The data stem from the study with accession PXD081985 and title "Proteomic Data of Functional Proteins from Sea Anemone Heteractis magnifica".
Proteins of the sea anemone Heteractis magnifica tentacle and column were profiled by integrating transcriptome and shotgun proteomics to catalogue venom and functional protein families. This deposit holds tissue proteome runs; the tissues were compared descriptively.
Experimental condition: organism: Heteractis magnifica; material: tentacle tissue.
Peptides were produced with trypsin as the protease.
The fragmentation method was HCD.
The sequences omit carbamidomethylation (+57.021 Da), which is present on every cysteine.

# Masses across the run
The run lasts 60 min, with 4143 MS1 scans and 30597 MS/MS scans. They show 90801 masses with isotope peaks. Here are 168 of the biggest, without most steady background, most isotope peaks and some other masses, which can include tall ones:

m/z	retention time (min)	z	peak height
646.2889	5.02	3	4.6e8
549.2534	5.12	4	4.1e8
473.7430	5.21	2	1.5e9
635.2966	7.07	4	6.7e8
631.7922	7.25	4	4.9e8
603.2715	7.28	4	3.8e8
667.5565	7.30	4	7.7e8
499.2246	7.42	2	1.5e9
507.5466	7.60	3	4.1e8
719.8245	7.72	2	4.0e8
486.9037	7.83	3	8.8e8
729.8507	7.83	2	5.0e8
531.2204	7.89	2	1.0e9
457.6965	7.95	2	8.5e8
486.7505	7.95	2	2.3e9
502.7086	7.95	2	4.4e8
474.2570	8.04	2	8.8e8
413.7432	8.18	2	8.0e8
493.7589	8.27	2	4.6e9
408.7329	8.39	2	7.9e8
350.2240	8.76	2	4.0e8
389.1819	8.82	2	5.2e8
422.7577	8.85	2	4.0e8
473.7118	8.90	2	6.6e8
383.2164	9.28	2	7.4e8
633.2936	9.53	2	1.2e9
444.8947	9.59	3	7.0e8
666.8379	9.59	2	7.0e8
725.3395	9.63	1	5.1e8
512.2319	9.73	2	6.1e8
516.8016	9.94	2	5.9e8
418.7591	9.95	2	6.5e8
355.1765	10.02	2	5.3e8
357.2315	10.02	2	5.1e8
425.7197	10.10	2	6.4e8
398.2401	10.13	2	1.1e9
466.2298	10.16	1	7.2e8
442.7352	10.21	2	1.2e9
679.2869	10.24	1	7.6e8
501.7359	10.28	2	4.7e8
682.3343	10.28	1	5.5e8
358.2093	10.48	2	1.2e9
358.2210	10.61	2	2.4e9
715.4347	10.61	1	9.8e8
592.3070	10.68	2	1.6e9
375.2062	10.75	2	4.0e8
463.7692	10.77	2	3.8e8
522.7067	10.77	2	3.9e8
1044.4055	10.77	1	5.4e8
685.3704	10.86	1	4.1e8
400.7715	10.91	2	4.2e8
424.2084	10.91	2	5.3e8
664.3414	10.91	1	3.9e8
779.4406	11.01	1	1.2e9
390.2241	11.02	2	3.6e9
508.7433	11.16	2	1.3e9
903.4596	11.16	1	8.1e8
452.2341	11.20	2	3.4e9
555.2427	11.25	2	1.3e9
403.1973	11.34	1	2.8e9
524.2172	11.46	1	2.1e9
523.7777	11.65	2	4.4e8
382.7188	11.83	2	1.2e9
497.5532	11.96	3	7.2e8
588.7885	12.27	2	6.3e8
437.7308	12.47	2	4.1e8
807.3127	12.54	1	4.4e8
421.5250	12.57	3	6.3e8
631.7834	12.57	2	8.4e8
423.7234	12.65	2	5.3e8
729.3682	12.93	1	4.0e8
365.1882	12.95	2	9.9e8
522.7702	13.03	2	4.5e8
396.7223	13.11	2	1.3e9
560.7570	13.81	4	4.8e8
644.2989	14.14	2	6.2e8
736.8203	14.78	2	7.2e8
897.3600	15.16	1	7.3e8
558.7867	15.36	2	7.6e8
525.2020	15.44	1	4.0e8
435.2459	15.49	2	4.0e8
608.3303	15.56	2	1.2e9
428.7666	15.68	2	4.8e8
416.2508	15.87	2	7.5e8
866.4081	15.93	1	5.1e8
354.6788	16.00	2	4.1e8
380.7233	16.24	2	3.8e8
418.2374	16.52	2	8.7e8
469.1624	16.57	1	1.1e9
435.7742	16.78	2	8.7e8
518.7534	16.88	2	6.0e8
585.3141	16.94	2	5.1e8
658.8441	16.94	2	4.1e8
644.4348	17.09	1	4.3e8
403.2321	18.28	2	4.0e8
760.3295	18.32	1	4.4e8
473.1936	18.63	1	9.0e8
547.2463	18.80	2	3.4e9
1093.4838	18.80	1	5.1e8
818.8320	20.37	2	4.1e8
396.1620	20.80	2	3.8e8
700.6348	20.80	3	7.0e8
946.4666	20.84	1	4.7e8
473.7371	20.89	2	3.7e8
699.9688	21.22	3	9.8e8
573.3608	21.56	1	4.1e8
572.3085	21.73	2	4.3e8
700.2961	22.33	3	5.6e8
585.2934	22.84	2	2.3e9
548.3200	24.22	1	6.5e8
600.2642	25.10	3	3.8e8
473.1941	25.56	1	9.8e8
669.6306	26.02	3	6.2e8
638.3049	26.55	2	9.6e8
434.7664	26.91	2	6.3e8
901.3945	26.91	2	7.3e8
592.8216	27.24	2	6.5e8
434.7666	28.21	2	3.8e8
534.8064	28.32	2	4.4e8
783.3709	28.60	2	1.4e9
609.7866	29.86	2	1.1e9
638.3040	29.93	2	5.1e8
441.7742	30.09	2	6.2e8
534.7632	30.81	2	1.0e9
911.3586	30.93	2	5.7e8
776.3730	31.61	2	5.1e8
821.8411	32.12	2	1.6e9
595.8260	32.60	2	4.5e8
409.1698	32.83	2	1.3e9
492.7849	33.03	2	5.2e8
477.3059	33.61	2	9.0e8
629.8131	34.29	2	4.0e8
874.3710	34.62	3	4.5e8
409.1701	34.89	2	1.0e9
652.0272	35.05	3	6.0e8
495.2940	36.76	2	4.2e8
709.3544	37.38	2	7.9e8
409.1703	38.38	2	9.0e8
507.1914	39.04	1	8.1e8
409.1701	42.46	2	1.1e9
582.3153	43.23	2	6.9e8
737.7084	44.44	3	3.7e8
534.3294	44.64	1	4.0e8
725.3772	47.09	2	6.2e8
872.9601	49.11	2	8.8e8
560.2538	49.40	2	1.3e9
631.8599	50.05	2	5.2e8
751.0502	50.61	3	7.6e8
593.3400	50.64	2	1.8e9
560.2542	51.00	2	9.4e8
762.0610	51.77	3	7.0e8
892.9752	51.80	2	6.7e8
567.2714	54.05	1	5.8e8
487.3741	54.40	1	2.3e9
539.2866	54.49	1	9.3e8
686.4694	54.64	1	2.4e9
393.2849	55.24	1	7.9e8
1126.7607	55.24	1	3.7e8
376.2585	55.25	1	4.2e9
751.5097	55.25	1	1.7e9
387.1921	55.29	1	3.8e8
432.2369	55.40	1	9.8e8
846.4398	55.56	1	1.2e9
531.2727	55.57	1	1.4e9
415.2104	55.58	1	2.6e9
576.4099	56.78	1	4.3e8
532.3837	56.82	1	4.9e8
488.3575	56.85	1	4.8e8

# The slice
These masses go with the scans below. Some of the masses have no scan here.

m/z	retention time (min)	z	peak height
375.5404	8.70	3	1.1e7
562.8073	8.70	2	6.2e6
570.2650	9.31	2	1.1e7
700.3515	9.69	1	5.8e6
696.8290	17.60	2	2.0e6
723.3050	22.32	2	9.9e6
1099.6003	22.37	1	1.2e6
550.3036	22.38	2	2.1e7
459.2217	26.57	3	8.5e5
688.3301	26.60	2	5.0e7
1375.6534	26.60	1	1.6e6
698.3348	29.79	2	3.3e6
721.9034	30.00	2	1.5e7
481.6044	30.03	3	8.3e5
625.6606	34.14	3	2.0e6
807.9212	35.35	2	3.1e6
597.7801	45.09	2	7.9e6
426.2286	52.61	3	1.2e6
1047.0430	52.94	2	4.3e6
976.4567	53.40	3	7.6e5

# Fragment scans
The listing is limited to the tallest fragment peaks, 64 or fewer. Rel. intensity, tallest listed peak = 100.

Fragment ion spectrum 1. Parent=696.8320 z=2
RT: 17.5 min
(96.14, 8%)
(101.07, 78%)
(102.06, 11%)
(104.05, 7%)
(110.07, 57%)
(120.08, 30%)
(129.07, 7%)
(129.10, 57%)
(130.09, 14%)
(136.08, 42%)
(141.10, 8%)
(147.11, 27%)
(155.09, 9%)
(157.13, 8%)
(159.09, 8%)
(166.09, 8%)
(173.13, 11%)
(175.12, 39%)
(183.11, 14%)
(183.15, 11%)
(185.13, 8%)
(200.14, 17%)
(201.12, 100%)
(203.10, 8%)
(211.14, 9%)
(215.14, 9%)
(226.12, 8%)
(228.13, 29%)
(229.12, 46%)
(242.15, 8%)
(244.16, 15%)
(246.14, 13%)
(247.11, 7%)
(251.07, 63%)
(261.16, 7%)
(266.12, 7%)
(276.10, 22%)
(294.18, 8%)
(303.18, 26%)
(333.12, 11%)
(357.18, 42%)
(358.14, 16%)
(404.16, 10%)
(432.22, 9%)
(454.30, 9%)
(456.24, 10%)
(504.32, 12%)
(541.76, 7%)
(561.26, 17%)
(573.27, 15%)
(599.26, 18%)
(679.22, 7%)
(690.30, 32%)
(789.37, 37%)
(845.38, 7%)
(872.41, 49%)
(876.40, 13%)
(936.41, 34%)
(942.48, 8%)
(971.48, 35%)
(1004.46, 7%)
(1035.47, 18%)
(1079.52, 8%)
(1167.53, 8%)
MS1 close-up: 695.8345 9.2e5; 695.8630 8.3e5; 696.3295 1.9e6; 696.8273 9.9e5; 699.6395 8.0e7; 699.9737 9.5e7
Peptide matches: {"DLQVM[+15.9949]VEEEQR selected as M+1": 0.99}
Annotated peaks: 175.12: y1 | 303.18: y2 | 432.22: y3 | 561.26: y4 | 690.30: y5 | 789.37: y6 | 936.41: y7 | 1035.47: y8 | 229.12: b2 | 357.18: b3 | 456.24: b4 | 872.41: y7-64 | 971.48: y8-64 | 573.27: y9-18^2 | 201.12: a2 | 101.07: immonium Q | 102.06: immonium E | 104.05: immonium M

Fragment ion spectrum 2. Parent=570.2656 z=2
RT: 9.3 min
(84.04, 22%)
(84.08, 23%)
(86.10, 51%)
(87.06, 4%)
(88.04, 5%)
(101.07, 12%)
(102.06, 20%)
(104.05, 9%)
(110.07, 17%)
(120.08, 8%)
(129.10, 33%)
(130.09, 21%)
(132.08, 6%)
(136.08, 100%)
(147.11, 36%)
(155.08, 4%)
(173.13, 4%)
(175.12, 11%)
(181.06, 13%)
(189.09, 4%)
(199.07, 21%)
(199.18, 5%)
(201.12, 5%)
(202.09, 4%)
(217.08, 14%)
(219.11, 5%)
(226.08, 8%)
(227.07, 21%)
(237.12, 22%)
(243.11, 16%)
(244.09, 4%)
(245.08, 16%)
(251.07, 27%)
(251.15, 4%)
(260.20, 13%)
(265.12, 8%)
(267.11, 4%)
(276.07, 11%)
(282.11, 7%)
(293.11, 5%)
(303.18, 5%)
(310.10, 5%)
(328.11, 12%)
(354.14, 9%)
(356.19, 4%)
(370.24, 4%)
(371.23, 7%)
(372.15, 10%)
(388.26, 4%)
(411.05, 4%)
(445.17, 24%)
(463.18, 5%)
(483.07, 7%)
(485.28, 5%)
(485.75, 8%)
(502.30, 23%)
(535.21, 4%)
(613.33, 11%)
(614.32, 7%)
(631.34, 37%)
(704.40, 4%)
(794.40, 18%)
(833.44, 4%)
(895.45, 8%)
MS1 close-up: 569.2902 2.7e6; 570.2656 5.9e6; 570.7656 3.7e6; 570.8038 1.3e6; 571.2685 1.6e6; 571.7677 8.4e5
Peptide matches: {"EDTYENQIK": 0.99}
Annotated peaks: 147.11: y1 | 260.20: y2 | 388.26: y3 | 502.30: y4 | 631.34: y5 | 794.40: y6 | 895.45: y7 | 245.08: b2 | 129.10: y1-18 | 130.09: y1-17 | 370.24: y3-18 | 371.23: y3-17 | 613.33: y5-18 | 227.07: b2-18 | 328.11: b3-18 | 102.06: a1 | 217.08: a2 | 226.08: int(EN-18) | 237.12: int(TY-28) | 243.11: int(NQ) | 244.09: int(EN) | 265.12: int(TY) | 293.11: int(YE) | 354.14: int(ENQ-18) | 356.19: int(NQI) | 372.15: int(ENQ) | 535.21: int(YENQ) | 84.04: immonium E-18 | 84.08: immonium K-17 | 86.10: immonium L/I | 87.06: immonium N | 88.04: immonium D | 101.07: immonium Q | 136.08: immonium Y

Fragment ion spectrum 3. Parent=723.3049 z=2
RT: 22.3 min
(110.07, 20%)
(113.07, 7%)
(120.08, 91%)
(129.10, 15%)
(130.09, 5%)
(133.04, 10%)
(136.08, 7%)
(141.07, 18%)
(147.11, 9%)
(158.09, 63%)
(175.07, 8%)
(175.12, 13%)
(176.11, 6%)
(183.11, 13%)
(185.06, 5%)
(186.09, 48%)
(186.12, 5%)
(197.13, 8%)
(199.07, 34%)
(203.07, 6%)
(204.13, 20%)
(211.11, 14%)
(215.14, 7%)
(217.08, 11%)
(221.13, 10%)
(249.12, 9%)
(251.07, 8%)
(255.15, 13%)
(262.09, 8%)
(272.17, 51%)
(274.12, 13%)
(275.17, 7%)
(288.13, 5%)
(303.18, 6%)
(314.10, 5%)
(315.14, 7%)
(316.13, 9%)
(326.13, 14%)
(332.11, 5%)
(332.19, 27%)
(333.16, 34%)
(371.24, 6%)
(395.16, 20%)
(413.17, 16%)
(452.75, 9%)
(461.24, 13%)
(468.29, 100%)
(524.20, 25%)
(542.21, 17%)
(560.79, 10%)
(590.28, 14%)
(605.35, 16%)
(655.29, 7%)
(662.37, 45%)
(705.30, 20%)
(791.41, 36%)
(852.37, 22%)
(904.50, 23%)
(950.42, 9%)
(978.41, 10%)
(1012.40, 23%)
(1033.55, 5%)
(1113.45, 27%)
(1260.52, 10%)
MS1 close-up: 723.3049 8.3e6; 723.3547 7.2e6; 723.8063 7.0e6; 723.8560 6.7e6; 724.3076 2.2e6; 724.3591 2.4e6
Peptide matches: no reliable match

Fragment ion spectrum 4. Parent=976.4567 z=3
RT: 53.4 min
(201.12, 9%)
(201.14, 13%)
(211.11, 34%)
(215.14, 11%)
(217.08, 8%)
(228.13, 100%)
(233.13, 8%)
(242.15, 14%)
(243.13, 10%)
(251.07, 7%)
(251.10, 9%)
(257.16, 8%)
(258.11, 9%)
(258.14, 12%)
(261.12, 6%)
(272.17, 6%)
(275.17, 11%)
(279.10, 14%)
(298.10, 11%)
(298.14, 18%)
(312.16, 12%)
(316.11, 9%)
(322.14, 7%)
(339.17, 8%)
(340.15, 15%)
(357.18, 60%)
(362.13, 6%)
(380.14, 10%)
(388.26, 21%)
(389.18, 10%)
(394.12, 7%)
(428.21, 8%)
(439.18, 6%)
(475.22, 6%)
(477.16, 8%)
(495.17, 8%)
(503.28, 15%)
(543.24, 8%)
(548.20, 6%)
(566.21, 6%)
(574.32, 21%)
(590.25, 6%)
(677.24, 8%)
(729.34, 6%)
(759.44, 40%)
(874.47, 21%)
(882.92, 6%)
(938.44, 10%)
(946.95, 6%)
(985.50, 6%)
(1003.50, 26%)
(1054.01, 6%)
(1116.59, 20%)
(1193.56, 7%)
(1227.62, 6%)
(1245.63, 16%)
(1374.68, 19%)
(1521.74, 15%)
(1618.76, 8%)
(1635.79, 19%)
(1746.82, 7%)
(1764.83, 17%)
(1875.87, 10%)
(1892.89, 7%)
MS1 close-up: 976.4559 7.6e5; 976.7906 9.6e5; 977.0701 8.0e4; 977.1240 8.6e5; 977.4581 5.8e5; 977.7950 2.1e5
Peptide matches: {"NLEADYDTLQENFEE[+14.0157]VEDGKADIQK": 0.45, "NLEADYDTLQENFEEVE[+14.0157]DGKADIQK": 0.10}
Annotated peaks (first sequence): 275.17: y2 | 388.26: y3 | 503.28: y4 | 574.32: y5 | 759.44: y7 | 874.47: y8 | 1003.50: y9 | 1245.63: y11 | 1374.68: y12 | 1521.74: y13 | 1635.79: y14 | 1764.83: y15 | 882.92: y15^2 | 1892.89: y16 | 946.95: y16^2 | 1054.01: y18^2 | 228.13: b2 | 357.18: b3 | 428.21: b4 | 543.24: b5 | 257.16: y2-18 | 258.14: y2-17 | 985.50: y9-18 | 1227.62: y11-18 | 1618.76: y14-17 | 1746.82: y15-18 | 1875.87: y16-17 | 938.44: y16-17^2 | 211.11: b2-17 | 339.17: b3-18 | 340.15: b3-17 | 215.14: int(TL) | 217.08: int(DT) | 242.15: int(LQ) | 243.13: int(LE) | 251.10: int(DY-28) | 258.11: int(QE) | 279.10: int(DY) | 298.10: int(EAD-18) | 316.11: int(EAD) | 362.13: int(YDT-18) | 380.14: int(YDT) | 394.12: int(DYD) | 495.17: int(DYDT)

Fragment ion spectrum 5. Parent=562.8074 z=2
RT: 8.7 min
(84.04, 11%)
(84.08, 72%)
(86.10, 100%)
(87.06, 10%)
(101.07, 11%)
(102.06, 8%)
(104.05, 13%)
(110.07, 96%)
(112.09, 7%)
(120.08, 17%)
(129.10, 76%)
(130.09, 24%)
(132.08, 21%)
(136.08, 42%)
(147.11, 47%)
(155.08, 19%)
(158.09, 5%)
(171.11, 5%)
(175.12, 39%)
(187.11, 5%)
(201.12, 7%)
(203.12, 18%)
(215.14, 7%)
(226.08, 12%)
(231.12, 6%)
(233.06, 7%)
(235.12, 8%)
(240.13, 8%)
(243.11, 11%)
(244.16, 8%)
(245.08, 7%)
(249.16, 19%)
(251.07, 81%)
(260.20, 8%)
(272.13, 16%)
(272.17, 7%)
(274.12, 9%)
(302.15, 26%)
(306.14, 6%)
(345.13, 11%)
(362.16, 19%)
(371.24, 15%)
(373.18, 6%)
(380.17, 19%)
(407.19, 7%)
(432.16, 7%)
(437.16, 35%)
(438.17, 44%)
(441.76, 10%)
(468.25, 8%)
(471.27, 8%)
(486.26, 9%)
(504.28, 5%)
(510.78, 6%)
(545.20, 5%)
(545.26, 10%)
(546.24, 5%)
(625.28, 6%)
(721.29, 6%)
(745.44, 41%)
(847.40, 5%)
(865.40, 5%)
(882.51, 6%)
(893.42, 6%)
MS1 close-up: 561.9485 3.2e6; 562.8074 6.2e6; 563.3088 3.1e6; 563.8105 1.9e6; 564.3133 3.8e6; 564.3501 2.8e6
Peptide matches: {"NQHPSTSLIK": 0.90}
Annotated peaks: 147.11: y1 | 260.20: y2 | 745.44: y7 | 441.76: y8^2 | 243.11: b2 | 380.17: b3 | 129.10: y1-18 | 130.09: y1-17 | 226.08: b2-17 | 362.16: b3-18 | 546.24: b5-18 | 847.40: b8-18 | 87.06: a1 | 486.26: int(PSTSL) | 84.04: immonium Q-17 | 84.08: immonium K-17 | 86.10: immonium L/I | 101.07: immonium Q | 110.07: immonium H

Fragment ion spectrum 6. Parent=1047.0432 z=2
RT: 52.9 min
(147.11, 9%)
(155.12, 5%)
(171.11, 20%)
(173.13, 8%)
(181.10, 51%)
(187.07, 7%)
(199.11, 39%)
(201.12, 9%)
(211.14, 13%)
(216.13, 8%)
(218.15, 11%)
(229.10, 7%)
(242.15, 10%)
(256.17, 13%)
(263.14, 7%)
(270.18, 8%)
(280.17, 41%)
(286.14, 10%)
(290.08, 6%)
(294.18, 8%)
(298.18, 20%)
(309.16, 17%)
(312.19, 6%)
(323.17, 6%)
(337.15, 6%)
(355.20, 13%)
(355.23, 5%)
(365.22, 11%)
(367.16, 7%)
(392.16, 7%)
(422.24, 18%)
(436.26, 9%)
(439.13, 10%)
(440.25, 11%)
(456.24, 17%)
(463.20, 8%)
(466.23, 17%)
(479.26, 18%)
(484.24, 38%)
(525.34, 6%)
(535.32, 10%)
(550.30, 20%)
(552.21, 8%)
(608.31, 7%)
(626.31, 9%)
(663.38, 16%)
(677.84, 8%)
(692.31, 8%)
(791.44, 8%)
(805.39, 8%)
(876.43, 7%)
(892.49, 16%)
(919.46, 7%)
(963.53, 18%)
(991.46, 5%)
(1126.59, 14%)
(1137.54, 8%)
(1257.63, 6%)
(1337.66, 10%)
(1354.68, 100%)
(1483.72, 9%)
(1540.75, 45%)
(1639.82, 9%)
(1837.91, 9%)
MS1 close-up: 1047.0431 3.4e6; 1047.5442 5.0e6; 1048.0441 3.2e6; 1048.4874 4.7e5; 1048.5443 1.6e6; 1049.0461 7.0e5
Peptide matches: {"AALPTVGEPMYATQLANFAK": 0.99}
Annotated peaks: 147.11: y1 | 218.15: y2 | 365.22: y3 | 479.26: y4 | 550.30: y5 | 663.38: y6 | 791.44: y7 | 892.49: y8 | 963.53: y9 | 1126.59: y10 | 1257.63: y11 | 1354.68: y12 | 677.84: y12^2 | 1483.72: y13 | 1540.75: y14 | 1639.82: y15 | 1837.91: y17 | 919.46: y17^2 | 256.17: b3 | 201.12: y2-17 | 1337.66: y12-17 | 436.26: b5-18 | 535.32: b6-18 | 171.11: int(PT-28) | 181.10: int(PT-18) | 187.07: int(GE) | 199.11: int(PT) | 211.14: int(LP) | 229.10: int(PM) | 242.15: int(QL) | 280.17: int(PTV-18) | 286.14: int(VGE) | 294.18: int(LPT-18) | 298.18: int(PTV) | 312.19: int(LPT) | 355.20: int(PTVG) | 392.16: int(PMY) | 463.20: int(PMYA) | 484.24: int(PTVGE) | 692.31: int(PMYATQ)

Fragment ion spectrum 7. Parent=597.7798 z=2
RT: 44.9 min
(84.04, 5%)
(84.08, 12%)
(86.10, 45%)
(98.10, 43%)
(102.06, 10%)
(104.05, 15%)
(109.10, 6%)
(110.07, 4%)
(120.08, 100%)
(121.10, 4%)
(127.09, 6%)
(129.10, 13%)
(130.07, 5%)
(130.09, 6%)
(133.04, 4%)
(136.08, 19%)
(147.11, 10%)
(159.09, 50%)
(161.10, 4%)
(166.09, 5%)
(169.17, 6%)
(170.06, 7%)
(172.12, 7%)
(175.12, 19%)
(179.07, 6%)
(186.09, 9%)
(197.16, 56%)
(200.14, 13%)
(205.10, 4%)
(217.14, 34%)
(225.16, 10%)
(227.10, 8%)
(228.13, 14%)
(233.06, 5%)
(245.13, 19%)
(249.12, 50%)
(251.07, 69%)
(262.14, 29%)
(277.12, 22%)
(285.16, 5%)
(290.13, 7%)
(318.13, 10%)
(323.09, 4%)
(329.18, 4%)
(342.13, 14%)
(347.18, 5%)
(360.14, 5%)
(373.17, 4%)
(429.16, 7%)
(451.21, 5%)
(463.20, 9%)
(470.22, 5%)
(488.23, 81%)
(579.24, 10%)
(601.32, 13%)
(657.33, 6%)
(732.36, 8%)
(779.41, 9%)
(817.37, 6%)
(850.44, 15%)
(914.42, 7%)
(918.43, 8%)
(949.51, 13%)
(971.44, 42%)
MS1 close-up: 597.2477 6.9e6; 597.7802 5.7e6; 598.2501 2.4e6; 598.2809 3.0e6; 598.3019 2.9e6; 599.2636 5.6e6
Peptide matches: {"FEWMIPQ[+0.9840]DK": 0.98}
Annotated peaks: 147.11: y1 | 262.14: y2 | 488.23: y4 | 601.32: y5 | 732.36: y6 | 918.43: y7 | 277.12: b2 | 463.20: b3 | 129.10: y1-18 | 130.09: y1-17 | 373.17: y3-18 | 470.22: y4-18 | 451.21: y7-17^2 | 249.12: a2 | 217.14: int(MI-28) | 227.10: int(PQ[+0.9840]) | 245.13: int(MI) | 290.13: int(WM-28) | 318.13: int(WM) | 342.13: int(PQ[+0.9840]D) | 84.04: immonium E-18 | 84.08: immonium K-17 | 86.10: immonium L/I | 102.06: immonium E | 104.05: immonium M | 120.08: immonium F | 159.09: immonium W

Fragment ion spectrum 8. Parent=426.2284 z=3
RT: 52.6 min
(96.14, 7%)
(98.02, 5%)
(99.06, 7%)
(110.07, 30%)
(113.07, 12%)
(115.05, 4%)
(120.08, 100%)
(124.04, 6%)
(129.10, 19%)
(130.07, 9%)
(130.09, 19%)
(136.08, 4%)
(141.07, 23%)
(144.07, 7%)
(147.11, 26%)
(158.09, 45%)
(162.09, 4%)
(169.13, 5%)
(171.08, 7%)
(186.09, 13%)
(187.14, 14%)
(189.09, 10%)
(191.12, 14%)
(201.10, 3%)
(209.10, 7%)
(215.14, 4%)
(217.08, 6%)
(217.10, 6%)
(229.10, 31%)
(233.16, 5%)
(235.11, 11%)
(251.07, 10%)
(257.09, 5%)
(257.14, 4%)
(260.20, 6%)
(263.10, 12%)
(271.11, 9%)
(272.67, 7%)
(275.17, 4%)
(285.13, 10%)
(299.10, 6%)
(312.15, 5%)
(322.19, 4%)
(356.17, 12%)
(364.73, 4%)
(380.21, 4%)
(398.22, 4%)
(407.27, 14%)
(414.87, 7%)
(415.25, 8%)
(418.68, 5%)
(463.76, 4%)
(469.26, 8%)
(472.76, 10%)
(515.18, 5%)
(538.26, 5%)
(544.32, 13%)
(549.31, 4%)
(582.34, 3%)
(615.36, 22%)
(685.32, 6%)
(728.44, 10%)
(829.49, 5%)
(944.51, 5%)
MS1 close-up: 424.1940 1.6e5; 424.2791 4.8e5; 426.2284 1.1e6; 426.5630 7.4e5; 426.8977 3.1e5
Peptide matches: {"NAFDTLAHFLK": 0.99}
Annotated peaks: 147.11: y1 | 260.20: y2 | 407.27: y3 | 544.32: y4 | 272.67: y4^2 | 615.36: y5 | 728.44: y6 | 364.73: y6^2 | 829.49: y7 | 415.25: y7^2 | 944.51: y8 | 472.76: y8^2 | 186.09: b2 | 129.10: y1-18 | 130.09: y1-17 | 463.76: y8-18^2 | 158.09: a2 | 187.14: int(TL-28) | 209.10: int(AH) | 215.14: int(TL) | 235.11: int(FD-28) | 257.14: int(HF-28) | 263.10: int(FD) | 285.13: int(HF) | 322.19: int(LAH) | 356.17: int(AHF) | 398.22: int(HFL) | 469.26: int(LAHF) | 110.07: immonium H | 120.08: immonium F

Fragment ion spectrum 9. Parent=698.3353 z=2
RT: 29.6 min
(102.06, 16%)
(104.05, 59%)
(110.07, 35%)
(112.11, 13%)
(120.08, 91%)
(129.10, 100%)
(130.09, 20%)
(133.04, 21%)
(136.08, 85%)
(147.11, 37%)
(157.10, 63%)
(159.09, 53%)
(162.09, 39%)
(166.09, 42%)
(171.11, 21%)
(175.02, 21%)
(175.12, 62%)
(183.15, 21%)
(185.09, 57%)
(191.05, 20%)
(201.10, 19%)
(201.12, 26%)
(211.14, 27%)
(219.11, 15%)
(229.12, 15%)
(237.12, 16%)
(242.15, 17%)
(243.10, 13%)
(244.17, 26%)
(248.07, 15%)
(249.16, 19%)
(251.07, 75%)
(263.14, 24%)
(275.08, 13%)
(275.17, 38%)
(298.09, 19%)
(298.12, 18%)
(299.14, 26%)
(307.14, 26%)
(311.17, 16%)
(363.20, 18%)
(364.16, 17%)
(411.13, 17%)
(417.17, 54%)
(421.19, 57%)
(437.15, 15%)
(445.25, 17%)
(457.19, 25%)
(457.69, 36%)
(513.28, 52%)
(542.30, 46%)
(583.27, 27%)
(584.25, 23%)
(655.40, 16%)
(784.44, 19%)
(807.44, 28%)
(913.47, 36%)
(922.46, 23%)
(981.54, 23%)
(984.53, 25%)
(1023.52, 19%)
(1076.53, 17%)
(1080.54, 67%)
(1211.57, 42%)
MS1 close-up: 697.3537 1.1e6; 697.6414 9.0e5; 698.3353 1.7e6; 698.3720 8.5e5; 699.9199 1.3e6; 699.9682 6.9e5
Peptide matches: {"SPMGTDSMLLSTR": 0.98}
Annotated peaks: 175.12: y1 | 363.20: y3 | 807.44: y7 | 922.46: y8 | 1023.52: y9 | 1080.54: y10 | 1211.57: y11 | 185.09: b2 | 298.12: b3-18 | 157.10: a2 | 445.25: int(SMLL) | 104.05: immonium M

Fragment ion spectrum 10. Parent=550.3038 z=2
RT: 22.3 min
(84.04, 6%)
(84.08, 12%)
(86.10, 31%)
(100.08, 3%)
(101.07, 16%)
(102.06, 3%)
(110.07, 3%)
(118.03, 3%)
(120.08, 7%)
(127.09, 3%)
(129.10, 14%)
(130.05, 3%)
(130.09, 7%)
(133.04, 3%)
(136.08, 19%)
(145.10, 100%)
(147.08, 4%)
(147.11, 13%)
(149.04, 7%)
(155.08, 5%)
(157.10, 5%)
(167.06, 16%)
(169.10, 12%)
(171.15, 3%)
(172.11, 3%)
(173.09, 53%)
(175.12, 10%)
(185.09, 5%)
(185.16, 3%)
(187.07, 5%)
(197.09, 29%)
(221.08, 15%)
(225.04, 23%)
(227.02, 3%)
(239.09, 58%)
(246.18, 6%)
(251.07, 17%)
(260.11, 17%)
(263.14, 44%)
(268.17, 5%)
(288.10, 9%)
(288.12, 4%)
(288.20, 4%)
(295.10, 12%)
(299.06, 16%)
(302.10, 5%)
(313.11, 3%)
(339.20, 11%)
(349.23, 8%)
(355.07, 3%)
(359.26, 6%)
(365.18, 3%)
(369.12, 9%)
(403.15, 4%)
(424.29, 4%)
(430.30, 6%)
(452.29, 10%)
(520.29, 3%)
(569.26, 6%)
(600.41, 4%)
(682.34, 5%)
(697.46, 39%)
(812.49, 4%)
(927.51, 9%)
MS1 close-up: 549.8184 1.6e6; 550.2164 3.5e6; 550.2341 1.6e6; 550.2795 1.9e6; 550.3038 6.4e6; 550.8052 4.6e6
Peptide matches: {"TADDPGLALVK": 0.99}
Annotated peaks: 147.11: y1 | 246.18: y2 | 359.26: y3 | 430.30: y4 | 600.41: y6 | 697.46: y7 | 349.23: y7^2 | 812.49: y8 | 927.51: y9 | 173.09: b2 | 288.12: b3 | 403.15: b4 | 129.10: y1-18 | 130.09: y1-17 | 155.08: b2-18 | 145.10: a2 | 268.17: int(PGL) | 302.10: int(ADD) | 339.20: int(PGLA) | 452.29: int(PGLAL) | 84.08: immonium K-17 | 86.10: immonium L/I

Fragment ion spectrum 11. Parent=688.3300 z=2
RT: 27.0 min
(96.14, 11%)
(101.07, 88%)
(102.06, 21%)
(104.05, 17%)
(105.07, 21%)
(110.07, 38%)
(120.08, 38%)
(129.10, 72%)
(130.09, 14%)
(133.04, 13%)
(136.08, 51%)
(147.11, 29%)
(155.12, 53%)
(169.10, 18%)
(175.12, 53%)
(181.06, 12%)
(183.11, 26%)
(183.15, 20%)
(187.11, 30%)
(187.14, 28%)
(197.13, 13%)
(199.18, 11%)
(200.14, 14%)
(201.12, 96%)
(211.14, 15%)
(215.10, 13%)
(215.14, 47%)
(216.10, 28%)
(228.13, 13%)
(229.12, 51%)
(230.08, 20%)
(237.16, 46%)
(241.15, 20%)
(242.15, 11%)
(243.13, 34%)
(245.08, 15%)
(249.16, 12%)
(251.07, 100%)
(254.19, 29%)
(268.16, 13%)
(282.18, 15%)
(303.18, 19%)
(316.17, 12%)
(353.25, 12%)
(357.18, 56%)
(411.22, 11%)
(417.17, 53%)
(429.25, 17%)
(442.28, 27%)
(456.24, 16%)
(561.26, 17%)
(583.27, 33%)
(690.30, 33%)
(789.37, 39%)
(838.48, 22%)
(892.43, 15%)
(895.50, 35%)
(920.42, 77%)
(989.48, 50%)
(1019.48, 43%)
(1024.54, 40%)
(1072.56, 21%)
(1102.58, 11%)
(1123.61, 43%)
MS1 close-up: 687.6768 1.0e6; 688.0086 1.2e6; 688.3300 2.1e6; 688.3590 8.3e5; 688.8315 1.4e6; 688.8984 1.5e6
Peptide matches: {"DLQVMVEEEQR": 0.99}
Annotated peaks: 175.12: y1 | 303.18: y2 | 561.26: y4 | 690.30: y5 | 789.37: y6 | 920.42: y7 | 1019.48: y8 | 229.12: b2 | 357.18: b3 | 456.24: b4 | 201.12: a2 | 101.07: immonium Q | 102.06: immonium E | 104.05: immonium M

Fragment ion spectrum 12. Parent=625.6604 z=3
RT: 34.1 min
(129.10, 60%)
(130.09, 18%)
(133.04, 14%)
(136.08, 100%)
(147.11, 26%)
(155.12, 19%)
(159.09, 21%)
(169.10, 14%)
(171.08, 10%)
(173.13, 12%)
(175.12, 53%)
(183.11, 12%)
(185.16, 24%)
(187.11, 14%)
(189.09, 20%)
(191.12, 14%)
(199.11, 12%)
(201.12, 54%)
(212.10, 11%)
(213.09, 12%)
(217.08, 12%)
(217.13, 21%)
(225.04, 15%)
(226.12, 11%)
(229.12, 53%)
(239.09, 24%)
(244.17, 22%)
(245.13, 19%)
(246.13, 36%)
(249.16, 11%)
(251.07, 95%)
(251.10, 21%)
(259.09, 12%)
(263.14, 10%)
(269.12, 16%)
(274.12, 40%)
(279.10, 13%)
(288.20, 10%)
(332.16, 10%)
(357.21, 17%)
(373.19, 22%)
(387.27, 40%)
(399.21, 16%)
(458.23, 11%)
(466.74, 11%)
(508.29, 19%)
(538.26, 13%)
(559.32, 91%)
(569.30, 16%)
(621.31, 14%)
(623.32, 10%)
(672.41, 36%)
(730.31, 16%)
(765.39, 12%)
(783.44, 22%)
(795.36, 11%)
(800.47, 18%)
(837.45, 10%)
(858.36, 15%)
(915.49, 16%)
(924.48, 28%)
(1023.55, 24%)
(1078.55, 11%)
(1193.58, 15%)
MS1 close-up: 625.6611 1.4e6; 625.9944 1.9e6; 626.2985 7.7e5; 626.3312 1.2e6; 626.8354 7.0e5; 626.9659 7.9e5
Peptide matches: {"[+26.0157]-KGDNKIDYDQIGDVLR": 0.70}
Annotated peaks: 175.12: y1 | 288.20: y2 | 387.27: y3 | 559.32: y5 | 672.41: y6 | 800.47: y7 | 915.49: y8 | 1078.55: y9 | 1193.58: y10 | 155.12: b1 | 569.30: b5 | 399.21: b7^2 | 538.26: b9^2 | 783.44: y7-17 | 212.10: b4-18^2 | 357.21: int(KID) | 136.08: immonium Y

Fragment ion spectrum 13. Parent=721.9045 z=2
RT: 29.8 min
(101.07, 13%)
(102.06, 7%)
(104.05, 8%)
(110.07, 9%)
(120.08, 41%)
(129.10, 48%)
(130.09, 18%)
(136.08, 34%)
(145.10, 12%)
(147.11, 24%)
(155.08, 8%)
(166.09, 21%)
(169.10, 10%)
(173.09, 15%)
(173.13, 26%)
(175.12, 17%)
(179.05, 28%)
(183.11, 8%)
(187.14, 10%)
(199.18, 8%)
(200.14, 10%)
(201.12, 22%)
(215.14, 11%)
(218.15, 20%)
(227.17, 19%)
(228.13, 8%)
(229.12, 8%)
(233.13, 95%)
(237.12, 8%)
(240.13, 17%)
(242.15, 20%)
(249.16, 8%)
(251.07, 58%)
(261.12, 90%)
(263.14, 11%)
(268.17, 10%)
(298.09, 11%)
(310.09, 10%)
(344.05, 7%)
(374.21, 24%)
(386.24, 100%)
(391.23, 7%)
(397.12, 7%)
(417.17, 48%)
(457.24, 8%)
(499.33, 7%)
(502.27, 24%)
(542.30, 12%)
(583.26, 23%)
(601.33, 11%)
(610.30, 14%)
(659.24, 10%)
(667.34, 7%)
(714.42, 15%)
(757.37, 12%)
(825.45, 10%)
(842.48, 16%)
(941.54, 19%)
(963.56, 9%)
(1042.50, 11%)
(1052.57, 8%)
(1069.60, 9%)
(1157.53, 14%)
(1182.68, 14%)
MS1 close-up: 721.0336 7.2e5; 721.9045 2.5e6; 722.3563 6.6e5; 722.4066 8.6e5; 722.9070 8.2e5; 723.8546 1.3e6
Peptide matches: {"PYLQVQTNIPAAK": 0.99}
Annotated peaks: 147.11: y1 | 218.15: y2 | 386.24: y4 | 499.33: y5 | 714.42: y7 | 842.48: y8 | 941.54: y9 | 1069.60: y10 | 1182.68: y11 | 261.12: b2 | 374.21: b3 | 502.27: b4 | 601.33: b5 | 129.10: y1-18 | 130.09: y1-17 | 200.14: y2-18 | 201.12: y2-17 | 825.45: y8-17 | 1052.57: y10-17 | 233.13: a2 | 169.10: int(PA) | 228.13: int(QV) | 240.13: int(PAA) | 242.15: int(LQ) | 457.24: int(QVQT) | 101.07: immonium Q | 136.08: immonium Y

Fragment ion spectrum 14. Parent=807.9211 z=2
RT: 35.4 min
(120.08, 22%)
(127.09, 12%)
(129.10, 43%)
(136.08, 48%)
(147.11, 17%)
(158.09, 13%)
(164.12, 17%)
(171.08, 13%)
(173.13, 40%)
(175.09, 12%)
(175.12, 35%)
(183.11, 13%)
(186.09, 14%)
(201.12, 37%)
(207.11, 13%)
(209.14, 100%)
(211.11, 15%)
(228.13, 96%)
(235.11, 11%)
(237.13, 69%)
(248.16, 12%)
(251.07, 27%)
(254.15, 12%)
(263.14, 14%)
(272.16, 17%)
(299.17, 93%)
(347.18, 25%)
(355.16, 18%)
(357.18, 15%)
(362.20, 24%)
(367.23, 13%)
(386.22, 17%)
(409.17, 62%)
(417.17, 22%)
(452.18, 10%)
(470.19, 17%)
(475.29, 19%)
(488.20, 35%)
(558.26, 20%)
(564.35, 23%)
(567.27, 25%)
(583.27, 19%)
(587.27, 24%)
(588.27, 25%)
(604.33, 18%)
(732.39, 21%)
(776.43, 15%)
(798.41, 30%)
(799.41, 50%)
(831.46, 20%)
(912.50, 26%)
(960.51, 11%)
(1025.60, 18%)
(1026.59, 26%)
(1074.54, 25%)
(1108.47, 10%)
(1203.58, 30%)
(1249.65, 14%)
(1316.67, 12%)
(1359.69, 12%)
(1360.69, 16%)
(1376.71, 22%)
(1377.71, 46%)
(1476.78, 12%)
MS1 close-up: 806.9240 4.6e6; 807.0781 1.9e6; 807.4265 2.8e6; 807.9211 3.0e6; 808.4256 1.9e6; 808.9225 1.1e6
Peptide matches: no reliable match

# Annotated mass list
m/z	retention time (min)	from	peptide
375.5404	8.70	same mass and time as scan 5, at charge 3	NQHPSTSLIK
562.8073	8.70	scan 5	NQHPSTSLIK
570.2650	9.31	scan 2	EDTYENQIK
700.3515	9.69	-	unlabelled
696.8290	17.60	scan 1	DLQVM[+15.9949]VEEEQR selected as M+1
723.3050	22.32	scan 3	unlabelled
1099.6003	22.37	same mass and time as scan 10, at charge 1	TADDPGLALVK
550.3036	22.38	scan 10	TADDPGLALVK
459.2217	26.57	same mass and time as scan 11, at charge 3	DLQVMVEEEQR
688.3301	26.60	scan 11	DLQVMVEEEQR
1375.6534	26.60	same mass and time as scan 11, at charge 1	DLQVMVEEEQR
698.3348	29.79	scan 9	SPMGTDSMLLSTR
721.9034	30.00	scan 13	PYLQVQTNIPAAK
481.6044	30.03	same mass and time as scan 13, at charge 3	PYLQVQTNIPAAK
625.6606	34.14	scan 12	[+26.0157]-KGDNKIDYDQIGDVLR (uncertain)
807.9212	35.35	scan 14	unlabelled
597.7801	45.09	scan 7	FEWMIPQ[+0.9840]DK
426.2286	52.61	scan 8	NAFDTLAHFLK
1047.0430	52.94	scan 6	AALPTVGEPMYATQLANFAK
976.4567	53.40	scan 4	NLEADYDTLQENFEE[+14.0157]VEDGKADIQK (only a guess)